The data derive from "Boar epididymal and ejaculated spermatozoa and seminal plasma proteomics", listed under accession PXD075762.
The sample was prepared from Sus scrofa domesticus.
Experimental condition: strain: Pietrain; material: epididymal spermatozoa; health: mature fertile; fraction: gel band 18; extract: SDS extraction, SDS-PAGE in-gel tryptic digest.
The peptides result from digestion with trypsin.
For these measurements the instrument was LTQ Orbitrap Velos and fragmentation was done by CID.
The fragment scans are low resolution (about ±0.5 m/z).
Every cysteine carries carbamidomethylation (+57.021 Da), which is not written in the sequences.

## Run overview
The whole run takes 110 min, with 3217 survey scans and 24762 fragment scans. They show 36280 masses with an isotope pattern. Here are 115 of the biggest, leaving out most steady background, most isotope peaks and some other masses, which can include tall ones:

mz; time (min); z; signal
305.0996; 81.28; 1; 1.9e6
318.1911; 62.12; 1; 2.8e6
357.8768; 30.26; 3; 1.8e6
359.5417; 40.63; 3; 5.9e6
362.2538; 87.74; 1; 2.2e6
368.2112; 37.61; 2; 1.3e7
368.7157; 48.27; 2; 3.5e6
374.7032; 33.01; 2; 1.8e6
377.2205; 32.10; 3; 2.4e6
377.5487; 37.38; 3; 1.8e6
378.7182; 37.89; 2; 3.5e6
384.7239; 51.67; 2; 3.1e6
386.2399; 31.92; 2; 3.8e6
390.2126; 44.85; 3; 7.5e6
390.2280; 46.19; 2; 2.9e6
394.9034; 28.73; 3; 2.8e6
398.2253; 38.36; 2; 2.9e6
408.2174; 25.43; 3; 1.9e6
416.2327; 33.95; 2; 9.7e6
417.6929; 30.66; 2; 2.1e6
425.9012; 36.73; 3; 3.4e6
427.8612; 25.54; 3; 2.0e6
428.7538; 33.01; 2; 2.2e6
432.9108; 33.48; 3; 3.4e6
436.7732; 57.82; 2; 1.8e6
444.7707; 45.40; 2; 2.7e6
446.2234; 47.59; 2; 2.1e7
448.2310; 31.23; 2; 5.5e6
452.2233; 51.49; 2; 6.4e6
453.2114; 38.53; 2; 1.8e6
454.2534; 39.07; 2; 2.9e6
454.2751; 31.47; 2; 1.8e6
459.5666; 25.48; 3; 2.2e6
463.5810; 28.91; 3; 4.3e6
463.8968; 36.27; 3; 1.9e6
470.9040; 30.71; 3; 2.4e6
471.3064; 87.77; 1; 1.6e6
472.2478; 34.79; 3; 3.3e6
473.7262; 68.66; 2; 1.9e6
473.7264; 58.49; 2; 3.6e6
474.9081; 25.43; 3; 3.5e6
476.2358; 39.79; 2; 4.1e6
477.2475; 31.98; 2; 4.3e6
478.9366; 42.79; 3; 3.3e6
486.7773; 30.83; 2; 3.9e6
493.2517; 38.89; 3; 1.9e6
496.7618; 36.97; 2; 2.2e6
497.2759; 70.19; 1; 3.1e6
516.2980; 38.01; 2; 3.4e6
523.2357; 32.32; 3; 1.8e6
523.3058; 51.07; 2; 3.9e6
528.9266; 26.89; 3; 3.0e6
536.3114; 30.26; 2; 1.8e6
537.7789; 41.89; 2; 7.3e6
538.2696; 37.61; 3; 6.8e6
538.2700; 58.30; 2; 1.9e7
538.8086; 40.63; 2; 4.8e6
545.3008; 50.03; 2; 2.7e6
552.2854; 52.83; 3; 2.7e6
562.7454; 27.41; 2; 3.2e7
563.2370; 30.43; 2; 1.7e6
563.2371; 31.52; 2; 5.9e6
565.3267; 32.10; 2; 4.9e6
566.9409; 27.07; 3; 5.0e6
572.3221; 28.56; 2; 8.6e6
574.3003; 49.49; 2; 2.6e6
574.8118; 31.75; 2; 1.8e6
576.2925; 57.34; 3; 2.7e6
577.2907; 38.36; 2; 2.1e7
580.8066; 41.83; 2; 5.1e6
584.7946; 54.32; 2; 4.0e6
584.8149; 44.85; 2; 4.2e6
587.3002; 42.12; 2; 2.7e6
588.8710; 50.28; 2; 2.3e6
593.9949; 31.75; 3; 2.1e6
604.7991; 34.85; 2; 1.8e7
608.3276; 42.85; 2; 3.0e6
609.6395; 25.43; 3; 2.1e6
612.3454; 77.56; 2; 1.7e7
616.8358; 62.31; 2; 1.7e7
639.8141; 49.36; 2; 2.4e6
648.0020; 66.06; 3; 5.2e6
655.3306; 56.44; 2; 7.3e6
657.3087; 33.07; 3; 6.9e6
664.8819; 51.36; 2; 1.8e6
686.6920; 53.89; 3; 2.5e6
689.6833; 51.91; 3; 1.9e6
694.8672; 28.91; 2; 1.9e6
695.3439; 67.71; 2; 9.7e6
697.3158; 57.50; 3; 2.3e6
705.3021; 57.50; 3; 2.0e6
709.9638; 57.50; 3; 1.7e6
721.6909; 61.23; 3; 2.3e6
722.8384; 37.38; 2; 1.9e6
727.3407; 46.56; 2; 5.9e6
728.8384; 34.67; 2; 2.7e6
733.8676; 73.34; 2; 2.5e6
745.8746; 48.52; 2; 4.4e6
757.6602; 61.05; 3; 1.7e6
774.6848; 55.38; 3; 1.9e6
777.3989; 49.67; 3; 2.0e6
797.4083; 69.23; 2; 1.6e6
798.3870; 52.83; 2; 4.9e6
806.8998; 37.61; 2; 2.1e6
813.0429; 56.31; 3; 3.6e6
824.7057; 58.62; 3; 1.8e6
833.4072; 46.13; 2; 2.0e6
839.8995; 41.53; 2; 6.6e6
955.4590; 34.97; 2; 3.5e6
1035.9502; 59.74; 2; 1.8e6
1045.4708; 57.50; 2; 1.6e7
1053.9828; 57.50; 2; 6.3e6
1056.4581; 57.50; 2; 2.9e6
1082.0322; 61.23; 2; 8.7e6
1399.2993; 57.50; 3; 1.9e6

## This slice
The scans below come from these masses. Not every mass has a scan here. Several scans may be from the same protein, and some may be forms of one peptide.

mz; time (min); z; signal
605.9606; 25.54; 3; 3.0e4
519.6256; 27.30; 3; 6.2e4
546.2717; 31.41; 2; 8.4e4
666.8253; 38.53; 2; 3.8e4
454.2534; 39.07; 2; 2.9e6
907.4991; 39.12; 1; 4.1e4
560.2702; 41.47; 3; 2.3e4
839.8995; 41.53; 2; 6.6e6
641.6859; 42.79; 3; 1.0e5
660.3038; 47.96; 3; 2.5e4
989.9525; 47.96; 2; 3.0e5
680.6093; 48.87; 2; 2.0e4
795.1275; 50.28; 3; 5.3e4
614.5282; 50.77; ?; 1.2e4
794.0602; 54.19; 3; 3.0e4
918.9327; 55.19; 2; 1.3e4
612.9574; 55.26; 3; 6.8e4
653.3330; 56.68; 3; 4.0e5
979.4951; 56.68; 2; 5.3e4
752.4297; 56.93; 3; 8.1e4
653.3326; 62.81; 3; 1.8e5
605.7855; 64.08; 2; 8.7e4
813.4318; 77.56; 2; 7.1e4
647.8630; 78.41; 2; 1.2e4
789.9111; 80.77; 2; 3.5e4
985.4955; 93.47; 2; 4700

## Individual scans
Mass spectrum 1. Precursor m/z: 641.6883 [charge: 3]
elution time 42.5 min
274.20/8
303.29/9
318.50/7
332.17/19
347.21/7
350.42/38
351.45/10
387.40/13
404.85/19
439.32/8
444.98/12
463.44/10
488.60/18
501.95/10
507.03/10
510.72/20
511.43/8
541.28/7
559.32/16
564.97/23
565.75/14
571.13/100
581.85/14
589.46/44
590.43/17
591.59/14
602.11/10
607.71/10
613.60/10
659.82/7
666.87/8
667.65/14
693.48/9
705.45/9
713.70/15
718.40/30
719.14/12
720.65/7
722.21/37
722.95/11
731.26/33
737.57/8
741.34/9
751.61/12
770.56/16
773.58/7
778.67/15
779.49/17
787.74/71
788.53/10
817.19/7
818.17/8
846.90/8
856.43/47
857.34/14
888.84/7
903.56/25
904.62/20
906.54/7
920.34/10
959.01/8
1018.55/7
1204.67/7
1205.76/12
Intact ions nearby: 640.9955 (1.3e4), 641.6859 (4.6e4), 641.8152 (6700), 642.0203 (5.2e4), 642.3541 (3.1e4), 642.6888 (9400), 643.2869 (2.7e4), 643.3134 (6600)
Explained peaks: 274.20: y2; 387.40: y3; 488.60: y4; 589.46: y5; 903.56: y8; 1018.55: y9; 1204.67: y10; 666.87: y11^2; 731.26: y12^2; 787.74: y13^2; 856.43: y14^2; 571.13: y14^3; 350.42: b3; 463.44: b4; 510.72: b8^2; 1205.76: b10; 722.21: y12-H2O^2; 718.40: y6 or b12^2; 351.45: b3 M+1; 590.43: y5 M+1
Possible identities:
#1 LVHLQKWN[Deamidated]GQETTLVR | strong
Source protein: Fatty acid-binding protein, heart (FABP3, O02772)

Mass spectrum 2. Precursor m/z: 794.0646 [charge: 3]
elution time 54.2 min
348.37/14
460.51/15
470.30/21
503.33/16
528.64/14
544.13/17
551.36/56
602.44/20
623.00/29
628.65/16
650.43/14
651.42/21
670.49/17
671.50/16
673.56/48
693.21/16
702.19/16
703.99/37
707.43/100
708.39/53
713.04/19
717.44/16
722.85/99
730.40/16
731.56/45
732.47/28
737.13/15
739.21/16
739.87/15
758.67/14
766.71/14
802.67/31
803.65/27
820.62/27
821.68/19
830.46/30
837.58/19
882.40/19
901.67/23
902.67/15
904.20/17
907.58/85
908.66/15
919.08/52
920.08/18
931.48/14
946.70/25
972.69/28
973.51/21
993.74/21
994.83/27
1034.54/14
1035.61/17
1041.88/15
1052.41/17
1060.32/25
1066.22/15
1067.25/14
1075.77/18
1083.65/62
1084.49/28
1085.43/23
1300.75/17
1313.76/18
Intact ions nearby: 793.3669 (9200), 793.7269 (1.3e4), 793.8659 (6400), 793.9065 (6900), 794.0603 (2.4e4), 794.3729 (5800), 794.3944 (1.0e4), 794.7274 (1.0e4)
Explained peaks: 551.36: y5; 650.43: y6; 707.43: y7; 820.62: y8; 907.58: y9; 1035.61: y10; 673.56: y12^2; 919.08: y16^2; 460.51: b8^2; 1034.54: b9; 737.13: b12^2; 708.39: y7 M+1; 908.66: y9 M+1
Possible identities:
#1 LVDSKNFDDYM[Oxidation]KSIGVGFATR picked at isotope +1 | very strong
Source protein: Fatty acid-binding protein, heart (FABP3, O02772)

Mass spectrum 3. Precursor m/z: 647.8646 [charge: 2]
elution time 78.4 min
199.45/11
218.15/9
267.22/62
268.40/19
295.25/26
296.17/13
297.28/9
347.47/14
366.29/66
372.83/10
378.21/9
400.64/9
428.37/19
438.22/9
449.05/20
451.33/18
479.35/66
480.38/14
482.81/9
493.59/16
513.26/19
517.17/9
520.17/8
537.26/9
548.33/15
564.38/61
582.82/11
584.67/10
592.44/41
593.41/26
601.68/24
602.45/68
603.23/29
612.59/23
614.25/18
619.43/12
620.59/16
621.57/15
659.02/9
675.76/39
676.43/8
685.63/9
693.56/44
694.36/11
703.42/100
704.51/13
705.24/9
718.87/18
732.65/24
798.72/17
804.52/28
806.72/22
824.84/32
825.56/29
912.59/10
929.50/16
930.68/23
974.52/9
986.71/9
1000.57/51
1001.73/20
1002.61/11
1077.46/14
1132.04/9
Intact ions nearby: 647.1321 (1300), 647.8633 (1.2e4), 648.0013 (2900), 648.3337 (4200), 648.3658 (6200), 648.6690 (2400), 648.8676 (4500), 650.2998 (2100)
Explained peaks: 218.15: y2; 602.45: y5; 703.42: y6; 929.50: y8; 1000.57: y9; 295.25: b2; 366.29: b3; 479.35: b4; 592.44: b5; 693.56: b6; 912.59: y8-NH3; 267.22: a2; 451.33: a4; 480.38: b4 M+1; 694.36: b6 M+1; 704.51: y6 M+1; 1001.73: y9 M+1
Possible identities:
#1 FFALLTPTWKA | very strong
Source protein: Acrosin-binding protein (ACRBP, Q29016)

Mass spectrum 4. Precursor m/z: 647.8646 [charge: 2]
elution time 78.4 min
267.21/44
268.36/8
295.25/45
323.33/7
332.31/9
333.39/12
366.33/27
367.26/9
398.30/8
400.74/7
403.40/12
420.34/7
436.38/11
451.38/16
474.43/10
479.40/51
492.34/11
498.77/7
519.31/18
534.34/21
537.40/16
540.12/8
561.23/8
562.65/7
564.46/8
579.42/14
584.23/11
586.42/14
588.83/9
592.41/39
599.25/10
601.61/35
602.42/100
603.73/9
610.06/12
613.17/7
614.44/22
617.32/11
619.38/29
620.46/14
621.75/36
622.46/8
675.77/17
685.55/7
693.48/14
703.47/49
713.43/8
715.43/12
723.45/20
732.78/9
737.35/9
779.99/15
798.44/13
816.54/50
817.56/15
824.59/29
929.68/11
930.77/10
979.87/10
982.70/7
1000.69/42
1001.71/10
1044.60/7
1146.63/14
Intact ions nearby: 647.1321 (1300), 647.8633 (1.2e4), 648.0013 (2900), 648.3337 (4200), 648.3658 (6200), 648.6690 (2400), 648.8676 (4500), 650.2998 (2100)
The same precursor as scan 3 and at about the same time. Shared peaks include that scan's b3, b4, b5, b6, y5, y6, y8 and y9.
Explained peaks: 602.42: y5; 703.47: y6; 816.54: y7; 929.68: y8; 1000.69: y9; 295.25: b2; 366.33: b3; 479.40: b4; 592.41: b5; 693.48: b6; 685.55: y6-H2O; 982.70: y9-H2O; 267.21: a2; 451.38: a4; 564.46: a5; 367.26: b3 M+1; 817.56: y7 M+1; 1001.71: y9 M+1
Possible identities:
#1 FFALLTPTWKA | very strong
Source protein: Acrosin-binding protein (ACRBP, Q29016)

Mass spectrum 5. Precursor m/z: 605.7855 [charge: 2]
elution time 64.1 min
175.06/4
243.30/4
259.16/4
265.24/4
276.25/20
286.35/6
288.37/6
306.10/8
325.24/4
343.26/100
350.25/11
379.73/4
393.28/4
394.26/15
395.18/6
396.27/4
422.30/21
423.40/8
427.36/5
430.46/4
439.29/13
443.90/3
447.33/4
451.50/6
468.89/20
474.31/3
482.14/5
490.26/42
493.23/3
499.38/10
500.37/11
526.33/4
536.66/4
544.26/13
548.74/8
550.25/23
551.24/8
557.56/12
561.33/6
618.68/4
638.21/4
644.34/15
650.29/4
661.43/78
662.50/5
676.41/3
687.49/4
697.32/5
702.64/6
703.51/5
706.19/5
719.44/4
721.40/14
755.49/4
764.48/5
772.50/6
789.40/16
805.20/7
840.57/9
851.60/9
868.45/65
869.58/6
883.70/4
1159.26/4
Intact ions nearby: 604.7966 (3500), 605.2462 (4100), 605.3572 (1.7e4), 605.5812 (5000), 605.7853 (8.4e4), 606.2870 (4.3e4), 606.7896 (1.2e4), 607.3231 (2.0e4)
Explained peaks: 175.06: y1; 343.26: y3; 490.26: y4; 661.43: y6; 789.40: y7; 468.89: y8^2; 422.30: b3; 550.25: b4; 721.40: b6; 868.45: b7; 325.24: y3-H2O; 644.34: y6-NH3; 772.50: y7-NH3; 394.26: a3; 423.40: b3 M+1; 551.24: b4 M+1; 662.50: y6 M+1; 869.58: b7 M+1
Possible identities:
#1 [Gln->pyro-Glu]-QYFQGNFPAR | very strong
Source protein: 2-iminobutanoate/2-iminopropanoate deaminase (RIDA, A0A8D0NPR8)

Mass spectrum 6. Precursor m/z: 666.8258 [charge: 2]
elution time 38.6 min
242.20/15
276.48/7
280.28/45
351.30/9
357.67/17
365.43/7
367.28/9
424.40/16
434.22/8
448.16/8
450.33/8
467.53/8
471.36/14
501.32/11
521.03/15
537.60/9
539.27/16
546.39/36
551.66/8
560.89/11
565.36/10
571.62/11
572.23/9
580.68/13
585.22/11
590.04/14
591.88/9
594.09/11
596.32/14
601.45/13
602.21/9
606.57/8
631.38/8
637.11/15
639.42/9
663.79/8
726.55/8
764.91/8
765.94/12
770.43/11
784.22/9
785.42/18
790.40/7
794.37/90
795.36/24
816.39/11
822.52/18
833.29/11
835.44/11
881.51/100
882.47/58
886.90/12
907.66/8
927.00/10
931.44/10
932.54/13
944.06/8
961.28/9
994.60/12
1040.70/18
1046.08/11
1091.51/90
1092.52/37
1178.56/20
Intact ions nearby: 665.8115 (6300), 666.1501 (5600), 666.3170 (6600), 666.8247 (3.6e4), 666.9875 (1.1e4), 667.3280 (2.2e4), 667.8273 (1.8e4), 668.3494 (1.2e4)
Explained peaks: 596.32: y4; 794.37: y6; 881.51: y7; 994.60: y8; 1091.51: y9; 546.39: y9^2; 1178.56: y10; 590.04: y10^2; 242.20: b3; 539.27: b6; 434.22: b5-H2O; 795.36: y6 M+1; 882.47: y7 M+1; 1092.52: y9 M+1
Possible identities:
#1 PGSPLSPTEYER | very strong
Source protein: Acrosin-binding protein (ACRBP, Q29016)

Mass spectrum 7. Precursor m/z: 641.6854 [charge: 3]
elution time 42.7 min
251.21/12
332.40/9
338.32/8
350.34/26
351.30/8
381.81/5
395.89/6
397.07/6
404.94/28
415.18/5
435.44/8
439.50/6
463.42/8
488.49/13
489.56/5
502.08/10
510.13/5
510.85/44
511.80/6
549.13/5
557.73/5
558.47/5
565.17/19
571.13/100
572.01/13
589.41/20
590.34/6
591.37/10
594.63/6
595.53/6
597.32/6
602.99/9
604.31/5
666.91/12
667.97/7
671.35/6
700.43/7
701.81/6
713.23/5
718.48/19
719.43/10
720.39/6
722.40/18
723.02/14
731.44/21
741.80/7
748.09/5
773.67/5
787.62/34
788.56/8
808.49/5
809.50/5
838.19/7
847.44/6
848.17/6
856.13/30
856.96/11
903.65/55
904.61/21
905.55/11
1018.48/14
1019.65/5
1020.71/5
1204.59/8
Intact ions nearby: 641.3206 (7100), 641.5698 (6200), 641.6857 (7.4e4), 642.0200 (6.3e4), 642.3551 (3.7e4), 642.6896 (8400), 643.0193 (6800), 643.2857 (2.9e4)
The same precursor as scan 1 and at about the same time. Shared peaks include that scan's y5, y8, y9, y10, y11^2, y13^2, y14^2 and y14^3.
Explained peaks: 488.49: y4; 589.41: y5; 718.48: y6; 903.65: y8; 1018.48: y9; 1204.59: y10; 602.99: y10^2; 666.91: y11^2; 787.62: y13^2; 856.13: y14^2; 571.13: y14^3; 350.34: b3; 463.42: b4; 591.37: b5; 510.85: b8^2; 700.43: y6-H2O; 332.40: b3-H2O; 502.08: b8-H2O^2; 351.30: b3 M+1; 489.56: y4 M+1; 590.34: y5 M+1; 904.61: y8 M+1; 1019.65: y9 M+1
Possible identities:
#1 LVHLQKWN[Deamidated]GQETTLVR | strong
#2 LVHLQKWNGQ[Deamidated]ETTLVR | very weak
The peaks do not settle the modification site.
Source protein: Fatty acid-binding protein, heart (FABP3, O02772)

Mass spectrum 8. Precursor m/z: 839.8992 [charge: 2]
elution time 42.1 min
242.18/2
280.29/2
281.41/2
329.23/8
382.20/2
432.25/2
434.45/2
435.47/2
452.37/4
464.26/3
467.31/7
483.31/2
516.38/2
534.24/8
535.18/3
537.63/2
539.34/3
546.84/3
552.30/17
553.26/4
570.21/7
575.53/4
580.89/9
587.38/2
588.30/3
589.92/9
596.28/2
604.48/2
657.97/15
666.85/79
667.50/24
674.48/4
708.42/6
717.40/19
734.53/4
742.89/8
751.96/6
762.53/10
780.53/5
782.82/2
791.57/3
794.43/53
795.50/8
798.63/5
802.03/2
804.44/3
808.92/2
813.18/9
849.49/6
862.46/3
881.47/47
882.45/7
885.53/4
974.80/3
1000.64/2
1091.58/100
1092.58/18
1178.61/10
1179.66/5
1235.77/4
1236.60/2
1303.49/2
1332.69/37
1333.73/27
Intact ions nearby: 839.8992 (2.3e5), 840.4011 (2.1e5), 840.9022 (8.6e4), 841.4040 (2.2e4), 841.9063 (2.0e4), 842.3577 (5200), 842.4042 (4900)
Relative to scan 6, this peptide measures about 346.15 Da heavier. Shared peaks include scan 6's y4, y6, y7, y9, y10 and y10^2. Shifted by that mass: scan 6's b3 to 588.30 (b7 here), b6 to 885.53 (b10 here).
Explained peaks: 467.31: y3; 596.28: y4; 794.43: y6; 881.47: y7; 1091.58: y9; 1178.61: y10; 589.92: y10^2; 1235.77: y11; 1332.69: y12; 666.85: y12^2; 717.40: y13^2; 588.30: b7; 885.53: b10; 580.89: y10-H2O^2; 657.97: y12-H2O^2; 329.23: b4-H2O; 483.31: b6-H2O; 570.21: b7-H2O; 780.53: b9-H2O; 795.50: y6 M+1; 882.45: y7 M+1; 1092.58: y9 M+1; 1179.66: y10 M+1; 1236.60: y11 M+1; 1333.73: y12 M+1
Possible identities:
#1 SASTPGSPLSPTEYER | very strong
Source protein: Acrosin-binding protein (ACRBP, Q29016)

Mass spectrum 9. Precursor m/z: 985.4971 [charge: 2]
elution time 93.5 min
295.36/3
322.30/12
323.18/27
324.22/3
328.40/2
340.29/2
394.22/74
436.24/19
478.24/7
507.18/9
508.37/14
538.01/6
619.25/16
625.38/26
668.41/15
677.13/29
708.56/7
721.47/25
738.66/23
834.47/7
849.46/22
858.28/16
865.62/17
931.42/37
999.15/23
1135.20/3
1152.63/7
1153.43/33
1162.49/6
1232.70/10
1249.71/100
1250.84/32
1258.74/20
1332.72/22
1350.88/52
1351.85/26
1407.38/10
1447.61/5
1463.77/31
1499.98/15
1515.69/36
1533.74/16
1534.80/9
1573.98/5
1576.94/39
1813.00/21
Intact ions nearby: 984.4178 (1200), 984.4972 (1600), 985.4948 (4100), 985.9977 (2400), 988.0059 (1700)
Explained peaks: 436.24: y3; 865.62: y7; 1152.63: y9; 1249.71: y10; 625.38: y10^2; 1350.88: y11; 1463.77: y12; 1576.94: y13; 323.18: b2; 394.22: b3; 507.18: b4; 721.47: b6; 1232.70: y10-NH3; 1332.72: y11-H2O; 708.56: b12-H2O^2; 295.36: a2; 1250.84: y10 M+1; 1351.85: y11 M+1
Possible identities:
#1 [Formyl]-FFALLTPTWKAETTCR | strong
Source protein: Acrosin-binding protein (ACRBP, Q29016)

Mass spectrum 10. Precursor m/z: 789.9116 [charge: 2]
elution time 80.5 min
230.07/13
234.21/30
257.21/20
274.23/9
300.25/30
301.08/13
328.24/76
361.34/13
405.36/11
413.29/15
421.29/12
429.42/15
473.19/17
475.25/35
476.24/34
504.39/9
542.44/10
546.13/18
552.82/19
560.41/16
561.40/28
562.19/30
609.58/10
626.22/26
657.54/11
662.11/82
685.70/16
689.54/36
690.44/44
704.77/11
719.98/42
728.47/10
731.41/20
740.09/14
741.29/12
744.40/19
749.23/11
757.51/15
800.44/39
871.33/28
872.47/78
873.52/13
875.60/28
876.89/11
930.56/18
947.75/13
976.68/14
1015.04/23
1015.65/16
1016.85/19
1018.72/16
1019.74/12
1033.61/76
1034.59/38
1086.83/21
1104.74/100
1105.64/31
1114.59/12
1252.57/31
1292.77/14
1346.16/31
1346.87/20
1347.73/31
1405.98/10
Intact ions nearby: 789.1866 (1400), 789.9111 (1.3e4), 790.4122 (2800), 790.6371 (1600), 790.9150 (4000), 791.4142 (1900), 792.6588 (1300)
Explained peaks: 234.21: y2; 561.40: y5; 689.54: y6; 875.60: y7; 976.68: y8; 1033.61: y9; 1104.74: y10; 552.82: y10^2; 662.11: y12^2; 257.21: b2; 328.24: b3; 475.25: b4; 1018.72: b9; 1015.65: y9-H2O; 872.47: b8-H2O; 1114.59: b10-NH3; 300.25: a3; 873.52: b8-H2O M+1; 1019.74: b9 M+1; 1034.59: y9 M+1; 1105.64: y10 M+1
Possible identities:
#1 [Acetyl]-VDAFAGTWKLVDSK | very strong
Source protein: Fatty acid-binding protein, heart (FABP3, O02772)

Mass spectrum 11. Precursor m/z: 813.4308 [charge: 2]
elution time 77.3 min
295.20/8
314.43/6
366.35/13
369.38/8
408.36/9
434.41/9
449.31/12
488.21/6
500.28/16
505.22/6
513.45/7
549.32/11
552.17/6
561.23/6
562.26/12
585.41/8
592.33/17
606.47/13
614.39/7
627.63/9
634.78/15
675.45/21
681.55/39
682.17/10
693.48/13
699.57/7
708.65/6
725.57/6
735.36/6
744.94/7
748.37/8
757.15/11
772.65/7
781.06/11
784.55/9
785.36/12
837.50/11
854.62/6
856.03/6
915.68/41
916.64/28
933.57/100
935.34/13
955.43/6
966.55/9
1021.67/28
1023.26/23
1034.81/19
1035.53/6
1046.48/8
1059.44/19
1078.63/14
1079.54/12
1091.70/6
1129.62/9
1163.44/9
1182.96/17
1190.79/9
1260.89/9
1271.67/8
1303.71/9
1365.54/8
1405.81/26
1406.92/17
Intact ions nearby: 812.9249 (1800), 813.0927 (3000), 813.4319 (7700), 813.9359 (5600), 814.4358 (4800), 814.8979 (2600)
Compared with scan 3, this peptide measures about 331.13 Da heavier. Recurring here: that scan's b2, b3, b5 and b6. Moved by the same mass: scan 3's y2 to 549.32 (y5 here), y5 to 933.57 (y8 here), y6 to 1034.81 (y9 here), y8 to 1260.89 (y11 here).
Explained peaks: 549.32: y5; 735.36: y6; 933.57: y8; 1034.81: y9; 1260.89: y11; 295.20: b2; 366.35: b3; 592.33: b5; 693.48: b6; 1405.81: b12; 1129.62: y10-H2O; 675.45: b6-H2O; 772.65: b7-H2O; 1406.92: b12 M+1
Possible identities:
#1 FFALLTPTWKAETT | very strong
Source protein: Acrosin-binding protein (ACRBP, Q29016)

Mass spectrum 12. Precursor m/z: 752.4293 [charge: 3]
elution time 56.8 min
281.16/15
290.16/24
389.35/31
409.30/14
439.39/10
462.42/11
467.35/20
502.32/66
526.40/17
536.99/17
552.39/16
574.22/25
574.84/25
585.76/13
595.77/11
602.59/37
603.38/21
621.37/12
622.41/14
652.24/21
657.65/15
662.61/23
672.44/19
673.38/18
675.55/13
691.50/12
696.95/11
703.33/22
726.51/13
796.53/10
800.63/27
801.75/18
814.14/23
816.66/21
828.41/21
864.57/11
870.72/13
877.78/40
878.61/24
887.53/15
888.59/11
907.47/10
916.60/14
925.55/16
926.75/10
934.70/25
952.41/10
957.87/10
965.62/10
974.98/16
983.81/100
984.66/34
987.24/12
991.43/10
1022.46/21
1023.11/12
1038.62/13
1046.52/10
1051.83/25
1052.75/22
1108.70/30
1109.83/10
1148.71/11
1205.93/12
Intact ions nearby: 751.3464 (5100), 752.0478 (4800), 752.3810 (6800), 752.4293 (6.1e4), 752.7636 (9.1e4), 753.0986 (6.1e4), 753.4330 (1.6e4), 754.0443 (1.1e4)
Explained peaks: 290.16: y2; 389.35: y3; 502.32: y4; 672.44: y6; 800.63: y7; 887.53: y8; 602.59: y11^2; 796.53: b8; 526.40: b11^2; 1108.70: b12; 877.78: b18^2; 983.81: b20^2; 801.75: y7 M+1; 1109.83: b12 M+1
Possible identities:
#1 VISTVKAPAAIGPYSQAVLVDR | very strong
Source protein: 2-iminobutanoate/2-iminopropanoate deaminase (RIDA, A0A8D0NPR8)

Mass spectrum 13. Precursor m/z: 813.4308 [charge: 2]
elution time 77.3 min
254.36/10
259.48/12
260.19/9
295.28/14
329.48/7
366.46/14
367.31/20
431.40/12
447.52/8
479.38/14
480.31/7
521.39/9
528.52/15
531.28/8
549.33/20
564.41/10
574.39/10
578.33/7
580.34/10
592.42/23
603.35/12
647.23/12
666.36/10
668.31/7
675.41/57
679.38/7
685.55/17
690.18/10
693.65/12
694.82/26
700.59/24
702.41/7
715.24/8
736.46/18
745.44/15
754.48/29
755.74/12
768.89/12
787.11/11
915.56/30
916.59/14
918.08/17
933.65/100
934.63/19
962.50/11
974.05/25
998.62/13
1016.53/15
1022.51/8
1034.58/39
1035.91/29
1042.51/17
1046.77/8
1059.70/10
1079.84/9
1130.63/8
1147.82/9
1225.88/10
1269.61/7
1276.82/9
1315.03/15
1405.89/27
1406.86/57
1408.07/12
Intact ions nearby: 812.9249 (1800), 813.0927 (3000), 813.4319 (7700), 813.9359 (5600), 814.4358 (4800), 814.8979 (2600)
The same precursor as scan 11 and at about the same time. Shared peaks include that scan's b2, b5, b12, y5, y8 and y9.
Explained peaks: 549.33: y5; 933.65: y8; 1034.58: y9; 1147.82: y10; 666.36: y12^2; 295.28: b2; 479.38: b4; 592.42: b5; 1276.82: b11; 1405.89: b12; 531.28: y5-H2O; 915.56: y8-H2O; 1130.63: y10-NH3; 574.39: b5-H2O; 675.41: b6-H2O; 1059.70: b9-H2O; 564.41: a5; 916.59: y8-H2O M+1; 934.63: y8 M+1
Possible identities:
#1 FFALLTPTWKAETT | very strong
Source protein: Acrosin-binding protein (ACRBP, Q29016)

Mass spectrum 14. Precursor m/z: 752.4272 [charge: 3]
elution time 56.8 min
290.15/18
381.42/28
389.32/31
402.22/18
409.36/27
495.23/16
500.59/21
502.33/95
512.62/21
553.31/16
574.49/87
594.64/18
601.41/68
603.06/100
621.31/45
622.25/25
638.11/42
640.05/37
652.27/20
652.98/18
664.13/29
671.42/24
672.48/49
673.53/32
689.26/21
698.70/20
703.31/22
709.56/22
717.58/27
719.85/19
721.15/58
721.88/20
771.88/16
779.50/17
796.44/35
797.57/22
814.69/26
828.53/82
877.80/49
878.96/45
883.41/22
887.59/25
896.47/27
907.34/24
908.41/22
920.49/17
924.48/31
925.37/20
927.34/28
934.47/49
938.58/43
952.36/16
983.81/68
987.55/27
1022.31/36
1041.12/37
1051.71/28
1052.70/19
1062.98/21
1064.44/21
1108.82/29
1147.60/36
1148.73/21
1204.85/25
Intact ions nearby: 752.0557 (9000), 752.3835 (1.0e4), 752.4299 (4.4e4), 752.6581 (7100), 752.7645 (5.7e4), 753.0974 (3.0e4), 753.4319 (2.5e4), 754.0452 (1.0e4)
The same precursor as scan 12 and at about the same time. Shared peaks include that scan's b18^2, b20^2, y2, y3, y4, y6, y8 and y11^2.
Explained peaks: 290.15: y2; 389.32: y3; 502.33: y4; 601.41: y5; 672.48: y6; 887.59: y8; 1147.60: y10; 574.49: y10^2; 603.06: y11^2; 814.69: y16^2; 652.98: y19^3; 1022.31: y20^2; 796.44: b8; 938.58: b10; 1051.71: b11; 1108.82: b12; 877.80: b18^2; 934.47: b19^2; 983.81: b20^2; 1041.12: b21^2; 797.57: b8 M+1; 1052.70: b11 M+1; 1148.73: y10 M+1
Possible identities:
#1 VISTVKAPAAIGPYSQAVLVDR | very strong
Source protein: 2-iminobutanoate/2-iminopropanoate deaminase (RIDA, A0A8D0NPR8)

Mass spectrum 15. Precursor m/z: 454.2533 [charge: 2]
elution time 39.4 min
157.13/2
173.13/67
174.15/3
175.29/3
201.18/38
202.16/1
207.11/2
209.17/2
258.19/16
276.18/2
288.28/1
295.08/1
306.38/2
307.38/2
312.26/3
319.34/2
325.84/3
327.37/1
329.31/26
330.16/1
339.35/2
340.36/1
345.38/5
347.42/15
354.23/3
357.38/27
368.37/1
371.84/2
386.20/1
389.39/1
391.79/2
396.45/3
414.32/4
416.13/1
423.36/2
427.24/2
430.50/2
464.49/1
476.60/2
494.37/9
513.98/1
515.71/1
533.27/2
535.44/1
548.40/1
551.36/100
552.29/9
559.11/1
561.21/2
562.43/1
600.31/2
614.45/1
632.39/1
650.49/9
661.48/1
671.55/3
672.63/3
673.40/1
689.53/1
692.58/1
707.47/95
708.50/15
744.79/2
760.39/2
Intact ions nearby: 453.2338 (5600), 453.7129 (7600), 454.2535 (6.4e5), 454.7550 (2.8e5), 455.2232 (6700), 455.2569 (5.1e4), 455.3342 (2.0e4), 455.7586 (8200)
Explained peaks: 347.42: y3; 494.37: y4; 551.36: y5; 650.49: y6; 325.84: y6^2; 707.47: y7; 354.23: y7^2; 201.18: b2; 258.19: b3; 357.38: b4; 414.32: b5; 345.38: y7-H2O^2; 339.35: b4-H2O; 396.45: b5-H2O; 173.13: a2; 329.31: y3-H2O or a4; 552.29: y5 M+1; 708.50: y7 M+1
Possible identities:
#1 SIGVGFATR | very strong
Source protein: Fatty acid-binding protein, heart (FABP3, O02772)

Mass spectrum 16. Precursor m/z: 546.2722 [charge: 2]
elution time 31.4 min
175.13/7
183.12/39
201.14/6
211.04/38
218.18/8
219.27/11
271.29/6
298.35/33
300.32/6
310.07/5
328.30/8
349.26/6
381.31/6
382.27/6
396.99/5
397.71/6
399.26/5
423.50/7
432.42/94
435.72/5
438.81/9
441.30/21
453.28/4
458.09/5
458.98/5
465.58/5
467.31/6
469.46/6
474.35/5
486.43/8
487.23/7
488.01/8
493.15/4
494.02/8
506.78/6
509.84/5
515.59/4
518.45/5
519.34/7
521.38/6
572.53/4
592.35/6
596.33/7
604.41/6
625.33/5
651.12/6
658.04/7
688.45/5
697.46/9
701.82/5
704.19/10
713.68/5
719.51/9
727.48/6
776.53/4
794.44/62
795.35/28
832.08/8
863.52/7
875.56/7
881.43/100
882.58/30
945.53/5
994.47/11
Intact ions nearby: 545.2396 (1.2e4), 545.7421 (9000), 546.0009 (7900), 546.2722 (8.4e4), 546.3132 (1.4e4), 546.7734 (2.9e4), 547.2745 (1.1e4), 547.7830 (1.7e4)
Relative to scan 6, this peptide measures about 241.11 Da lighter. The peaks in common include that scan's y4, y6, y7 and y8.
Explained peaks: 175.13: y1; 467.31: y3; 596.33: y4; 697.46: y5; 349.26: y5^2; 794.44: y6; 397.71: y6^2; 881.43: y7; 441.30: y7^2; 994.47: y8; 211.04: b2; 625.33: b6; 432.42: y7-H2O^2; 183.12: a2; 795.35: y6 M+1; 882.58: y7 M+1
Possible identities:
#1 PLSPTEYER | very strong
Source protein: Acrosin-binding protein (ACRBP, Q29016)

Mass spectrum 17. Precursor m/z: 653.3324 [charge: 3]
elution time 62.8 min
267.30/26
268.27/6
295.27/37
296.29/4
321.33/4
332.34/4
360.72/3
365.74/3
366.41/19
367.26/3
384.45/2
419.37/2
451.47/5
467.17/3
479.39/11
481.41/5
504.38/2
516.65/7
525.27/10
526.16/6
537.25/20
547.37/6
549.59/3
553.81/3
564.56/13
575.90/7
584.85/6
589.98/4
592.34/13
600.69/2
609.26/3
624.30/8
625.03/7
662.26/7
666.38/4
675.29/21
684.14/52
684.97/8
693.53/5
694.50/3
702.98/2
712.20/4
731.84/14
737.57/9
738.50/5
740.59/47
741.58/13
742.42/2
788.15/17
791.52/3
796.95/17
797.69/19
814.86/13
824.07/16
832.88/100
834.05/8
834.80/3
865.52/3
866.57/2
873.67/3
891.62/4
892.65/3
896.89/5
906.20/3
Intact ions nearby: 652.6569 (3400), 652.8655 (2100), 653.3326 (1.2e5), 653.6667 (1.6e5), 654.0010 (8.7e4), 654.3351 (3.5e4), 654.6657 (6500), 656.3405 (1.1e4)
Against scan 11, this peptide measures about 332.13 Da heavier. The peaks in common include that scan's b2, b3, b5 and b6.
Explained peaks: 537.25: y4; 666.38: y5; 737.57: y6; 865.52: y7; 584.85: y9^2; 684.14: y11^2; 740.59: y12^2; 796.95: y13^2; 832.88: y14^2; 906.20: y15^2; 295.27: b2; 366.41: b3; 479.39: b4; 592.34: b5; 693.53: b6; 891.62: b8; 788.15: y13-H2O^2; 267.30: a2; 564.56: a5; 367.26: b3 M+1; 694.50: b6 M+1; 738.50: y6 M+1
Possible identities:
#1 FFALLTPTW[Oxidation]KAETTCR | strong
Source protein: Acrosin-binding protein (ACRBP, Q29016)

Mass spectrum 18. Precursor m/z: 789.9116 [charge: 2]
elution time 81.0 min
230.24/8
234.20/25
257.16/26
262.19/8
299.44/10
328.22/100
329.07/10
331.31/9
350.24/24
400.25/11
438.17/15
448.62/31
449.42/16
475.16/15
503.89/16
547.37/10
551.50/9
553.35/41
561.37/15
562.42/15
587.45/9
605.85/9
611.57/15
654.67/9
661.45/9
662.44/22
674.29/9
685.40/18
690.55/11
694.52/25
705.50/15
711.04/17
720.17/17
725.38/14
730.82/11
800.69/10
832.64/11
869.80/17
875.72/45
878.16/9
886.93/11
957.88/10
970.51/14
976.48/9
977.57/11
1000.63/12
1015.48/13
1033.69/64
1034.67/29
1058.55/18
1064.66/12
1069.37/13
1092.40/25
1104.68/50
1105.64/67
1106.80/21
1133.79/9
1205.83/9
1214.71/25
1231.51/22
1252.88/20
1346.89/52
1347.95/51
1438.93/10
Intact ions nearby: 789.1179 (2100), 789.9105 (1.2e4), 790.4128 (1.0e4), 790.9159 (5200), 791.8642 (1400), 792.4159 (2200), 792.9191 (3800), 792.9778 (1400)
The same precursor as scan 10 and at about the same time. Recurring here: that scan's b3, b4, y2, y5, y7, y8, y9 and y10.
Explained peaks: 234.20: y2; 561.37: y5; 875.72: y7; 976.48: y8; 1033.69: y9; 1104.68: y10; 257.16: b2; 328.22: b3; 475.16: b4; 1000.63: b9-H2O; 1034.67: y9 M+1
Possible identities:
#1 [Acetyl]-VDAFAGTWKLVDSK | very strong
Source protein: Fatty acid-binding protein, heart (FABP3, O02772)

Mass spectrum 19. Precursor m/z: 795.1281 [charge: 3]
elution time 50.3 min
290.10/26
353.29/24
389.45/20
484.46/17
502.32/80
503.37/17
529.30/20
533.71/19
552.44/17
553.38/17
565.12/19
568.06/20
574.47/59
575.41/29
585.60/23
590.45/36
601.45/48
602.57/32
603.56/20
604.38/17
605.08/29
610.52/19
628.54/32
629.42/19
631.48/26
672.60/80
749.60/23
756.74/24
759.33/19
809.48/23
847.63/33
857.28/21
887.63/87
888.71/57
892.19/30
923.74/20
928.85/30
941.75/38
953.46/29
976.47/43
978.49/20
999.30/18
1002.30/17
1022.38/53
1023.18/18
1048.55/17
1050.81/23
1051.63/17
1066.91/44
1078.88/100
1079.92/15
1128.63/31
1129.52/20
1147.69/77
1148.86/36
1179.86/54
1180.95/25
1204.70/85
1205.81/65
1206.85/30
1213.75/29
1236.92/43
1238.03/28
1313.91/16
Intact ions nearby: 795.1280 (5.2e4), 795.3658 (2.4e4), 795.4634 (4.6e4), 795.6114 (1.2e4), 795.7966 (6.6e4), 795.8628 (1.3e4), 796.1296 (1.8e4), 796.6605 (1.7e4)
Relative to scan 12, the neutral mass is about 128.10 Da heavier. Shared peaks include that scan's y3, y4, y6 and y8. Moved by the same mass, divided by the ion's charge: scan 12's b11^2 to 590.45 (b12^2 here), b12 to 1236.92 (b13 here), b18^2 to 941.75 (b19^2 here).
Explained peaks: 389.45: y3; 502.32: y4; 601.45: y5; 672.60: y6; 887.63: y8; 1050.81: y9; 1147.69: y10; 574.47: y10^2; 1204.70: y11; 1022.38: y20^2; 1078.88: y21^2; 1128.63: y22^2; 628.54: b6; 756.74: b7; 1066.91: b11; 1179.86: b12; 590.45: b12^2; 1236.92: b13; 892.19: b18^2; 941.75: b19^2; 484.46: y4-H2O; 847.63: b17-H2O^2; 503.37: y4 M+1; 888.71: y8 M+1; 1051.63: y9 M+1; 1148.86: y10 M+1; 1180.95: b12 M+1; 1205.81: y11 M+1; 1238.03: b13 M+1
Possible identities:
#1 KVISTVKAPAAIGPYSQAVLVDR | very strong
Source protein: 2-iminobutanoate/2-iminopropanoate deaminase (RIDA, A0A8D0NPR8)

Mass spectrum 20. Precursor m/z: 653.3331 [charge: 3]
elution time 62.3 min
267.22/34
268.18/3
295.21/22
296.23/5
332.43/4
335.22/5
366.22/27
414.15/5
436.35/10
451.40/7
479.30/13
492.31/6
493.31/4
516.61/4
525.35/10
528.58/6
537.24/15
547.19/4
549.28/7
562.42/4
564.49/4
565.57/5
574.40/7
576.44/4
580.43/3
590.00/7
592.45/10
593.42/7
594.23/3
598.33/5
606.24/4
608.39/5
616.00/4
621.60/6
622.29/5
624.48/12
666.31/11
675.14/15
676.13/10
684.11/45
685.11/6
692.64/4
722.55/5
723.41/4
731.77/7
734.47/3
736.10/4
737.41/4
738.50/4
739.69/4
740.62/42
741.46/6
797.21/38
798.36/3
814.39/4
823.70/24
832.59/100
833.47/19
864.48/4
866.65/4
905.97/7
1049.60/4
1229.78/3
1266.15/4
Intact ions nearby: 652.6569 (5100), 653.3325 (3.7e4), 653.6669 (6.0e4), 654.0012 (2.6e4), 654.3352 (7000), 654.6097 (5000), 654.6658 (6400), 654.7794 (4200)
Same precursor as scan 17 and at about the same time. The peaks in common include scan 17's y4, y5, y6, y11^2, y12^2, y13^2, y14^2 and y15^2.
Explained peaks: 335.22: y2; 436.35: y3; 537.24: y4; 666.31: y5; 737.41: y6; 684.11: y11^2; 740.62: y12^2; 797.21: y13^2; 832.59: y14^2; 905.97: y15^2; 295.21: b2; 366.22: b3; 479.30: b4; 592.45: b5; 525.35: y8-H2O^2; 624.48: y10-H2O^2; 675.14: y11-H2O^2; 823.70: y14-H2O^2; 574.40: b5-H2O; 267.22: a2
Possible identities:
#1 FFALLTPTW[Oxidation]KAETTCR | weak
#2 FFALLTP[Oxidation]TWKAETTCR | very weak
The peaks do not settle the modification site.
Source protein: Acrosin-binding protein (ACRBP, Q29016), if the peptide is right

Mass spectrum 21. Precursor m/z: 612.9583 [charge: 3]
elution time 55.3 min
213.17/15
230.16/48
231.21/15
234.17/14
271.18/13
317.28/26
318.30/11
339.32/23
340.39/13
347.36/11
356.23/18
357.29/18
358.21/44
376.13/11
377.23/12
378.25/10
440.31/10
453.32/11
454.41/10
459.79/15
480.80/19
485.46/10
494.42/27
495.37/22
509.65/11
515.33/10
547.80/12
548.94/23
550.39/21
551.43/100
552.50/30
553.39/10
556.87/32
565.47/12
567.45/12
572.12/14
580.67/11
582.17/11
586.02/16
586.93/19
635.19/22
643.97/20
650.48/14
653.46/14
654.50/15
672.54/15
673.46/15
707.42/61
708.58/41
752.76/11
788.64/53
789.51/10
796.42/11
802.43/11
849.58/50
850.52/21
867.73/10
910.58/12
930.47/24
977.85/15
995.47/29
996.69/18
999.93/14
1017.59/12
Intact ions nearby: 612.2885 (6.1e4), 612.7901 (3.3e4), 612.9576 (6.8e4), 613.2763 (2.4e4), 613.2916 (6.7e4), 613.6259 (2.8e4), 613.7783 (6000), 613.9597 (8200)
Compared with scan 15, the neutral mass is about 929.36 Da heavier. Recurring here: that scan's y3, y4, y5, y6 and y7.
Explained peaks: 347.36: y3; 494.42: y4; 551.43: y5; 650.48: y6; 707.42: y7; 788.64: y14^2; 377.23: b3; 802.43: b6; 930.47: b7; 1017.59: b8; 643.97: b11^2; 672.54: b12^2; 556.87: b9-H2O^2; 234.17: a2; 552.50: y5 M+1
Possible identities:
#1 NFDDYM[Oxidation]KSIGVGFATR | very strong
Source protein: Fatty acid-binding protein, heart (FABP3, O02772)

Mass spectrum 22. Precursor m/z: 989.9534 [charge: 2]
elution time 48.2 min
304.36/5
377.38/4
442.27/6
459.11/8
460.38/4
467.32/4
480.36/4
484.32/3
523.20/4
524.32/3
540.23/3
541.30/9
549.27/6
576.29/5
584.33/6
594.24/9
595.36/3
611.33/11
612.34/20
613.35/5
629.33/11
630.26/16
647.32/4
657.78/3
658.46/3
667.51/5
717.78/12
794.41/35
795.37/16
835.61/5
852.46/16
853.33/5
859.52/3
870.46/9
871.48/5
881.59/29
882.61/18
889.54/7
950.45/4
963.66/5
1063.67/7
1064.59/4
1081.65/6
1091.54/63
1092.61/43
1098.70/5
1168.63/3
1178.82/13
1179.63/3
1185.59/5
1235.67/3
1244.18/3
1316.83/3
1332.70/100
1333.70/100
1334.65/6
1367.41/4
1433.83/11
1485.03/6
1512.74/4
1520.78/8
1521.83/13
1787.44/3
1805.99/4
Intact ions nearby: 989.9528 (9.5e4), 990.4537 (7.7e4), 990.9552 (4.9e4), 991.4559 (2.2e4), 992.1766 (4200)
Against scan 8, the neutral mass is about 300.11 Da heavier. Shared peaks include scan 8's y3, y6, y7, y9, y10, y11, y12 and y13^2. Moved by the same mass: scan 8's b10 to 1185.59 (b13 here).
Explained peaks: 304.36: y2; 467.32: y3; 794.41: y6; 881.59: y7; 1091.54: y9; 1178.82: y10; 1235.67: y11; 1332.70: y12; 1433.83: y13; 717.78: y13^2; 1520.78: y14; 459.11: b5; 647.32: b7; 1098.70: b12; 1185.59: b13; 1512.74: b16; 442.27: b5-NH3; 629.33: b7-H2O; 630.26: b7-NH3; 870.46: b10-H2O; 1081.65: b12-NH3; 1168.63: b13-NH3; 795.37: y6 M+1; 882.61: y7 M+1; 1092.61: y9 M+1; 1179.63: y10 M+1; 1333.70: y12 M+1
Possible identities:
#1 DANSASTPGSPLSPTEYER | very strong
Source protein: Acrosin-binding protein (ACRBP, Q29016)

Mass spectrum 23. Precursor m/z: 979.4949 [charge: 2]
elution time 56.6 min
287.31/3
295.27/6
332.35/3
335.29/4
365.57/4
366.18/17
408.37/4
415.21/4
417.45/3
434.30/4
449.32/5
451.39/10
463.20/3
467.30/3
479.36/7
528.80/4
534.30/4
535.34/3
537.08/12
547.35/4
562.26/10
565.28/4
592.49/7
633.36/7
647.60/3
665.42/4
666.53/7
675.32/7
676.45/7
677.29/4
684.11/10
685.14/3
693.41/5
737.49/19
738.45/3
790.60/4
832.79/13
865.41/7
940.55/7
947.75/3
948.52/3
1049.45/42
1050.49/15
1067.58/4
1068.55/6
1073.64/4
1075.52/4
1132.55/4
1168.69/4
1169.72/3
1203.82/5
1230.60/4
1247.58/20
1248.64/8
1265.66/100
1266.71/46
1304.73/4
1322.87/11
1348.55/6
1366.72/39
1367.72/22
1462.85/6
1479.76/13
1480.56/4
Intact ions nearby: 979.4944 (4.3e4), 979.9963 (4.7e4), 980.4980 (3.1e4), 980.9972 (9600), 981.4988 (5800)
The same neutral mass as scan 17, at another charge, but 6 min earlier. The peaks in common include that scan's b5, b6, y4, y5, y6, y7, y11^2 and y14^2.
Explained peaks: 335.29: y2; 537.08: y4; 666.53: y5; 737.49: y6; 865.41: y7; 1067.58: y8; 534.30: y8^2; 1168.69: y9; 1265.66: y10; 633.36: y10^2; 1366.72: y11; 684.11: y11^2; 1479.76: y12; 832.79: y14^2; 295.27: b2; 366.18: b3; 479.36: b4; 592.49: b5; 693.41: b6; 790.60: b7; 1247.58: y10-H2O; 1462.85: y12-NH3; 1075.52: b9-H2O; 1203.82: b10-H2O; 451.39: a4; 665.42: a6; 738.45: y6 M+1; 1169.72: y9 M+1; 1266.71: y10 M+1; 1367.72: y11 M+1
Possible identities:
#1 FFALLTPTW[Oxidation]KAETTCR | strong
Source protein: Acrosin-binding protein (ACRBP, Q29016)

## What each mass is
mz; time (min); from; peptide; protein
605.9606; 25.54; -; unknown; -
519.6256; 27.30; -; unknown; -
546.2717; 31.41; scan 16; PLSPTEYER; ACRBP
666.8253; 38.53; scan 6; PGSPLSPTEYER; ACRBP
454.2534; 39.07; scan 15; SIGVGFATR; FABP3
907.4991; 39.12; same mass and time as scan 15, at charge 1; SIGVGFATR; FABP3
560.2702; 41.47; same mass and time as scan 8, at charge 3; SASTPGSPLSPTEYER; ACRBP
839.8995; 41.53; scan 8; SASTPGSPLSPTEYER; ACRBP
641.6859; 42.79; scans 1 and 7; LVHLQKWN[Deamidated]GQETTLVR; FABP3
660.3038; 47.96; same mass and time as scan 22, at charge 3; DANSASTPGSPLSPTEYER; ACRBP
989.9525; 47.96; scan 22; DANSASTPGSPLSPTEYER; ACRBP
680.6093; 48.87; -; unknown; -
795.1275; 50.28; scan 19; KVISTVKAPAAIGPYSQAVLVDR; RIDA
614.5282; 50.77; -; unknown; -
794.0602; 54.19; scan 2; LVDSKNFDDYM[Oxidation]KSIGVGFATR picked at isotope +1; FABP3
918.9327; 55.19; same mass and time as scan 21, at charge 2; NFDDYM[Oxidation]KSIGVGFATR; FABP3
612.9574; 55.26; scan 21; NFDDYM[Oxidation]KSIGVGFATR; FABP3
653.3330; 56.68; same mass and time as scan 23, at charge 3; FFALLTPTW[Oxidation]KAETTCR; ACRBP
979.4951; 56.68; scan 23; FFALLTPTW[Oxidation]KAETTCR; ACRBP
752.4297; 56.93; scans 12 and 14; VISTVKAPAAIGPYSQAVLVDR; RIDA
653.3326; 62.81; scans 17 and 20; FFALLTPTW[Oxidation]KAETTCR; ACRBP
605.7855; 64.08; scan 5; [Gln->pyro-Glu]-QYFQGNFPAR; RIDA
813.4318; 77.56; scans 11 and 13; FFALLTPTWKAETT; ACRBP
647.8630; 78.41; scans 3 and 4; FFALLTPTWKA; ACRBP
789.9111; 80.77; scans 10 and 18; [Acetyl]-VDAFAGTWKLVDSK; FABP3
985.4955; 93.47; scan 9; [Formyl]-FFALLTPTWKAETTCR; ACRBP

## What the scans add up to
- Scans 1, 2, 7, 10, 15, 18 and 21: 5 peptides of Fatty acid-binding protein, heart (FABP3, O02772). These scans cover residues 2-31 and 92-107 of its 133 residues.
- Scans 3, 4, 6, 8, 9, 11, 13, 16, 17, 22 and 23: 7 peptides of Acrosin-binding protein (ACRBP, Q29016). These scans cover residues 27-61 of its 539 residues. Scan 20 may belong here too.
- Scans 5, 12, 14 and 19: 3 peptides of 2-iminobutanoate/2-iminopropanoate deaminase (RIDA, A0A8D0NPR8). These scans cover residues 7-29 and 98-107 of its 137 residues.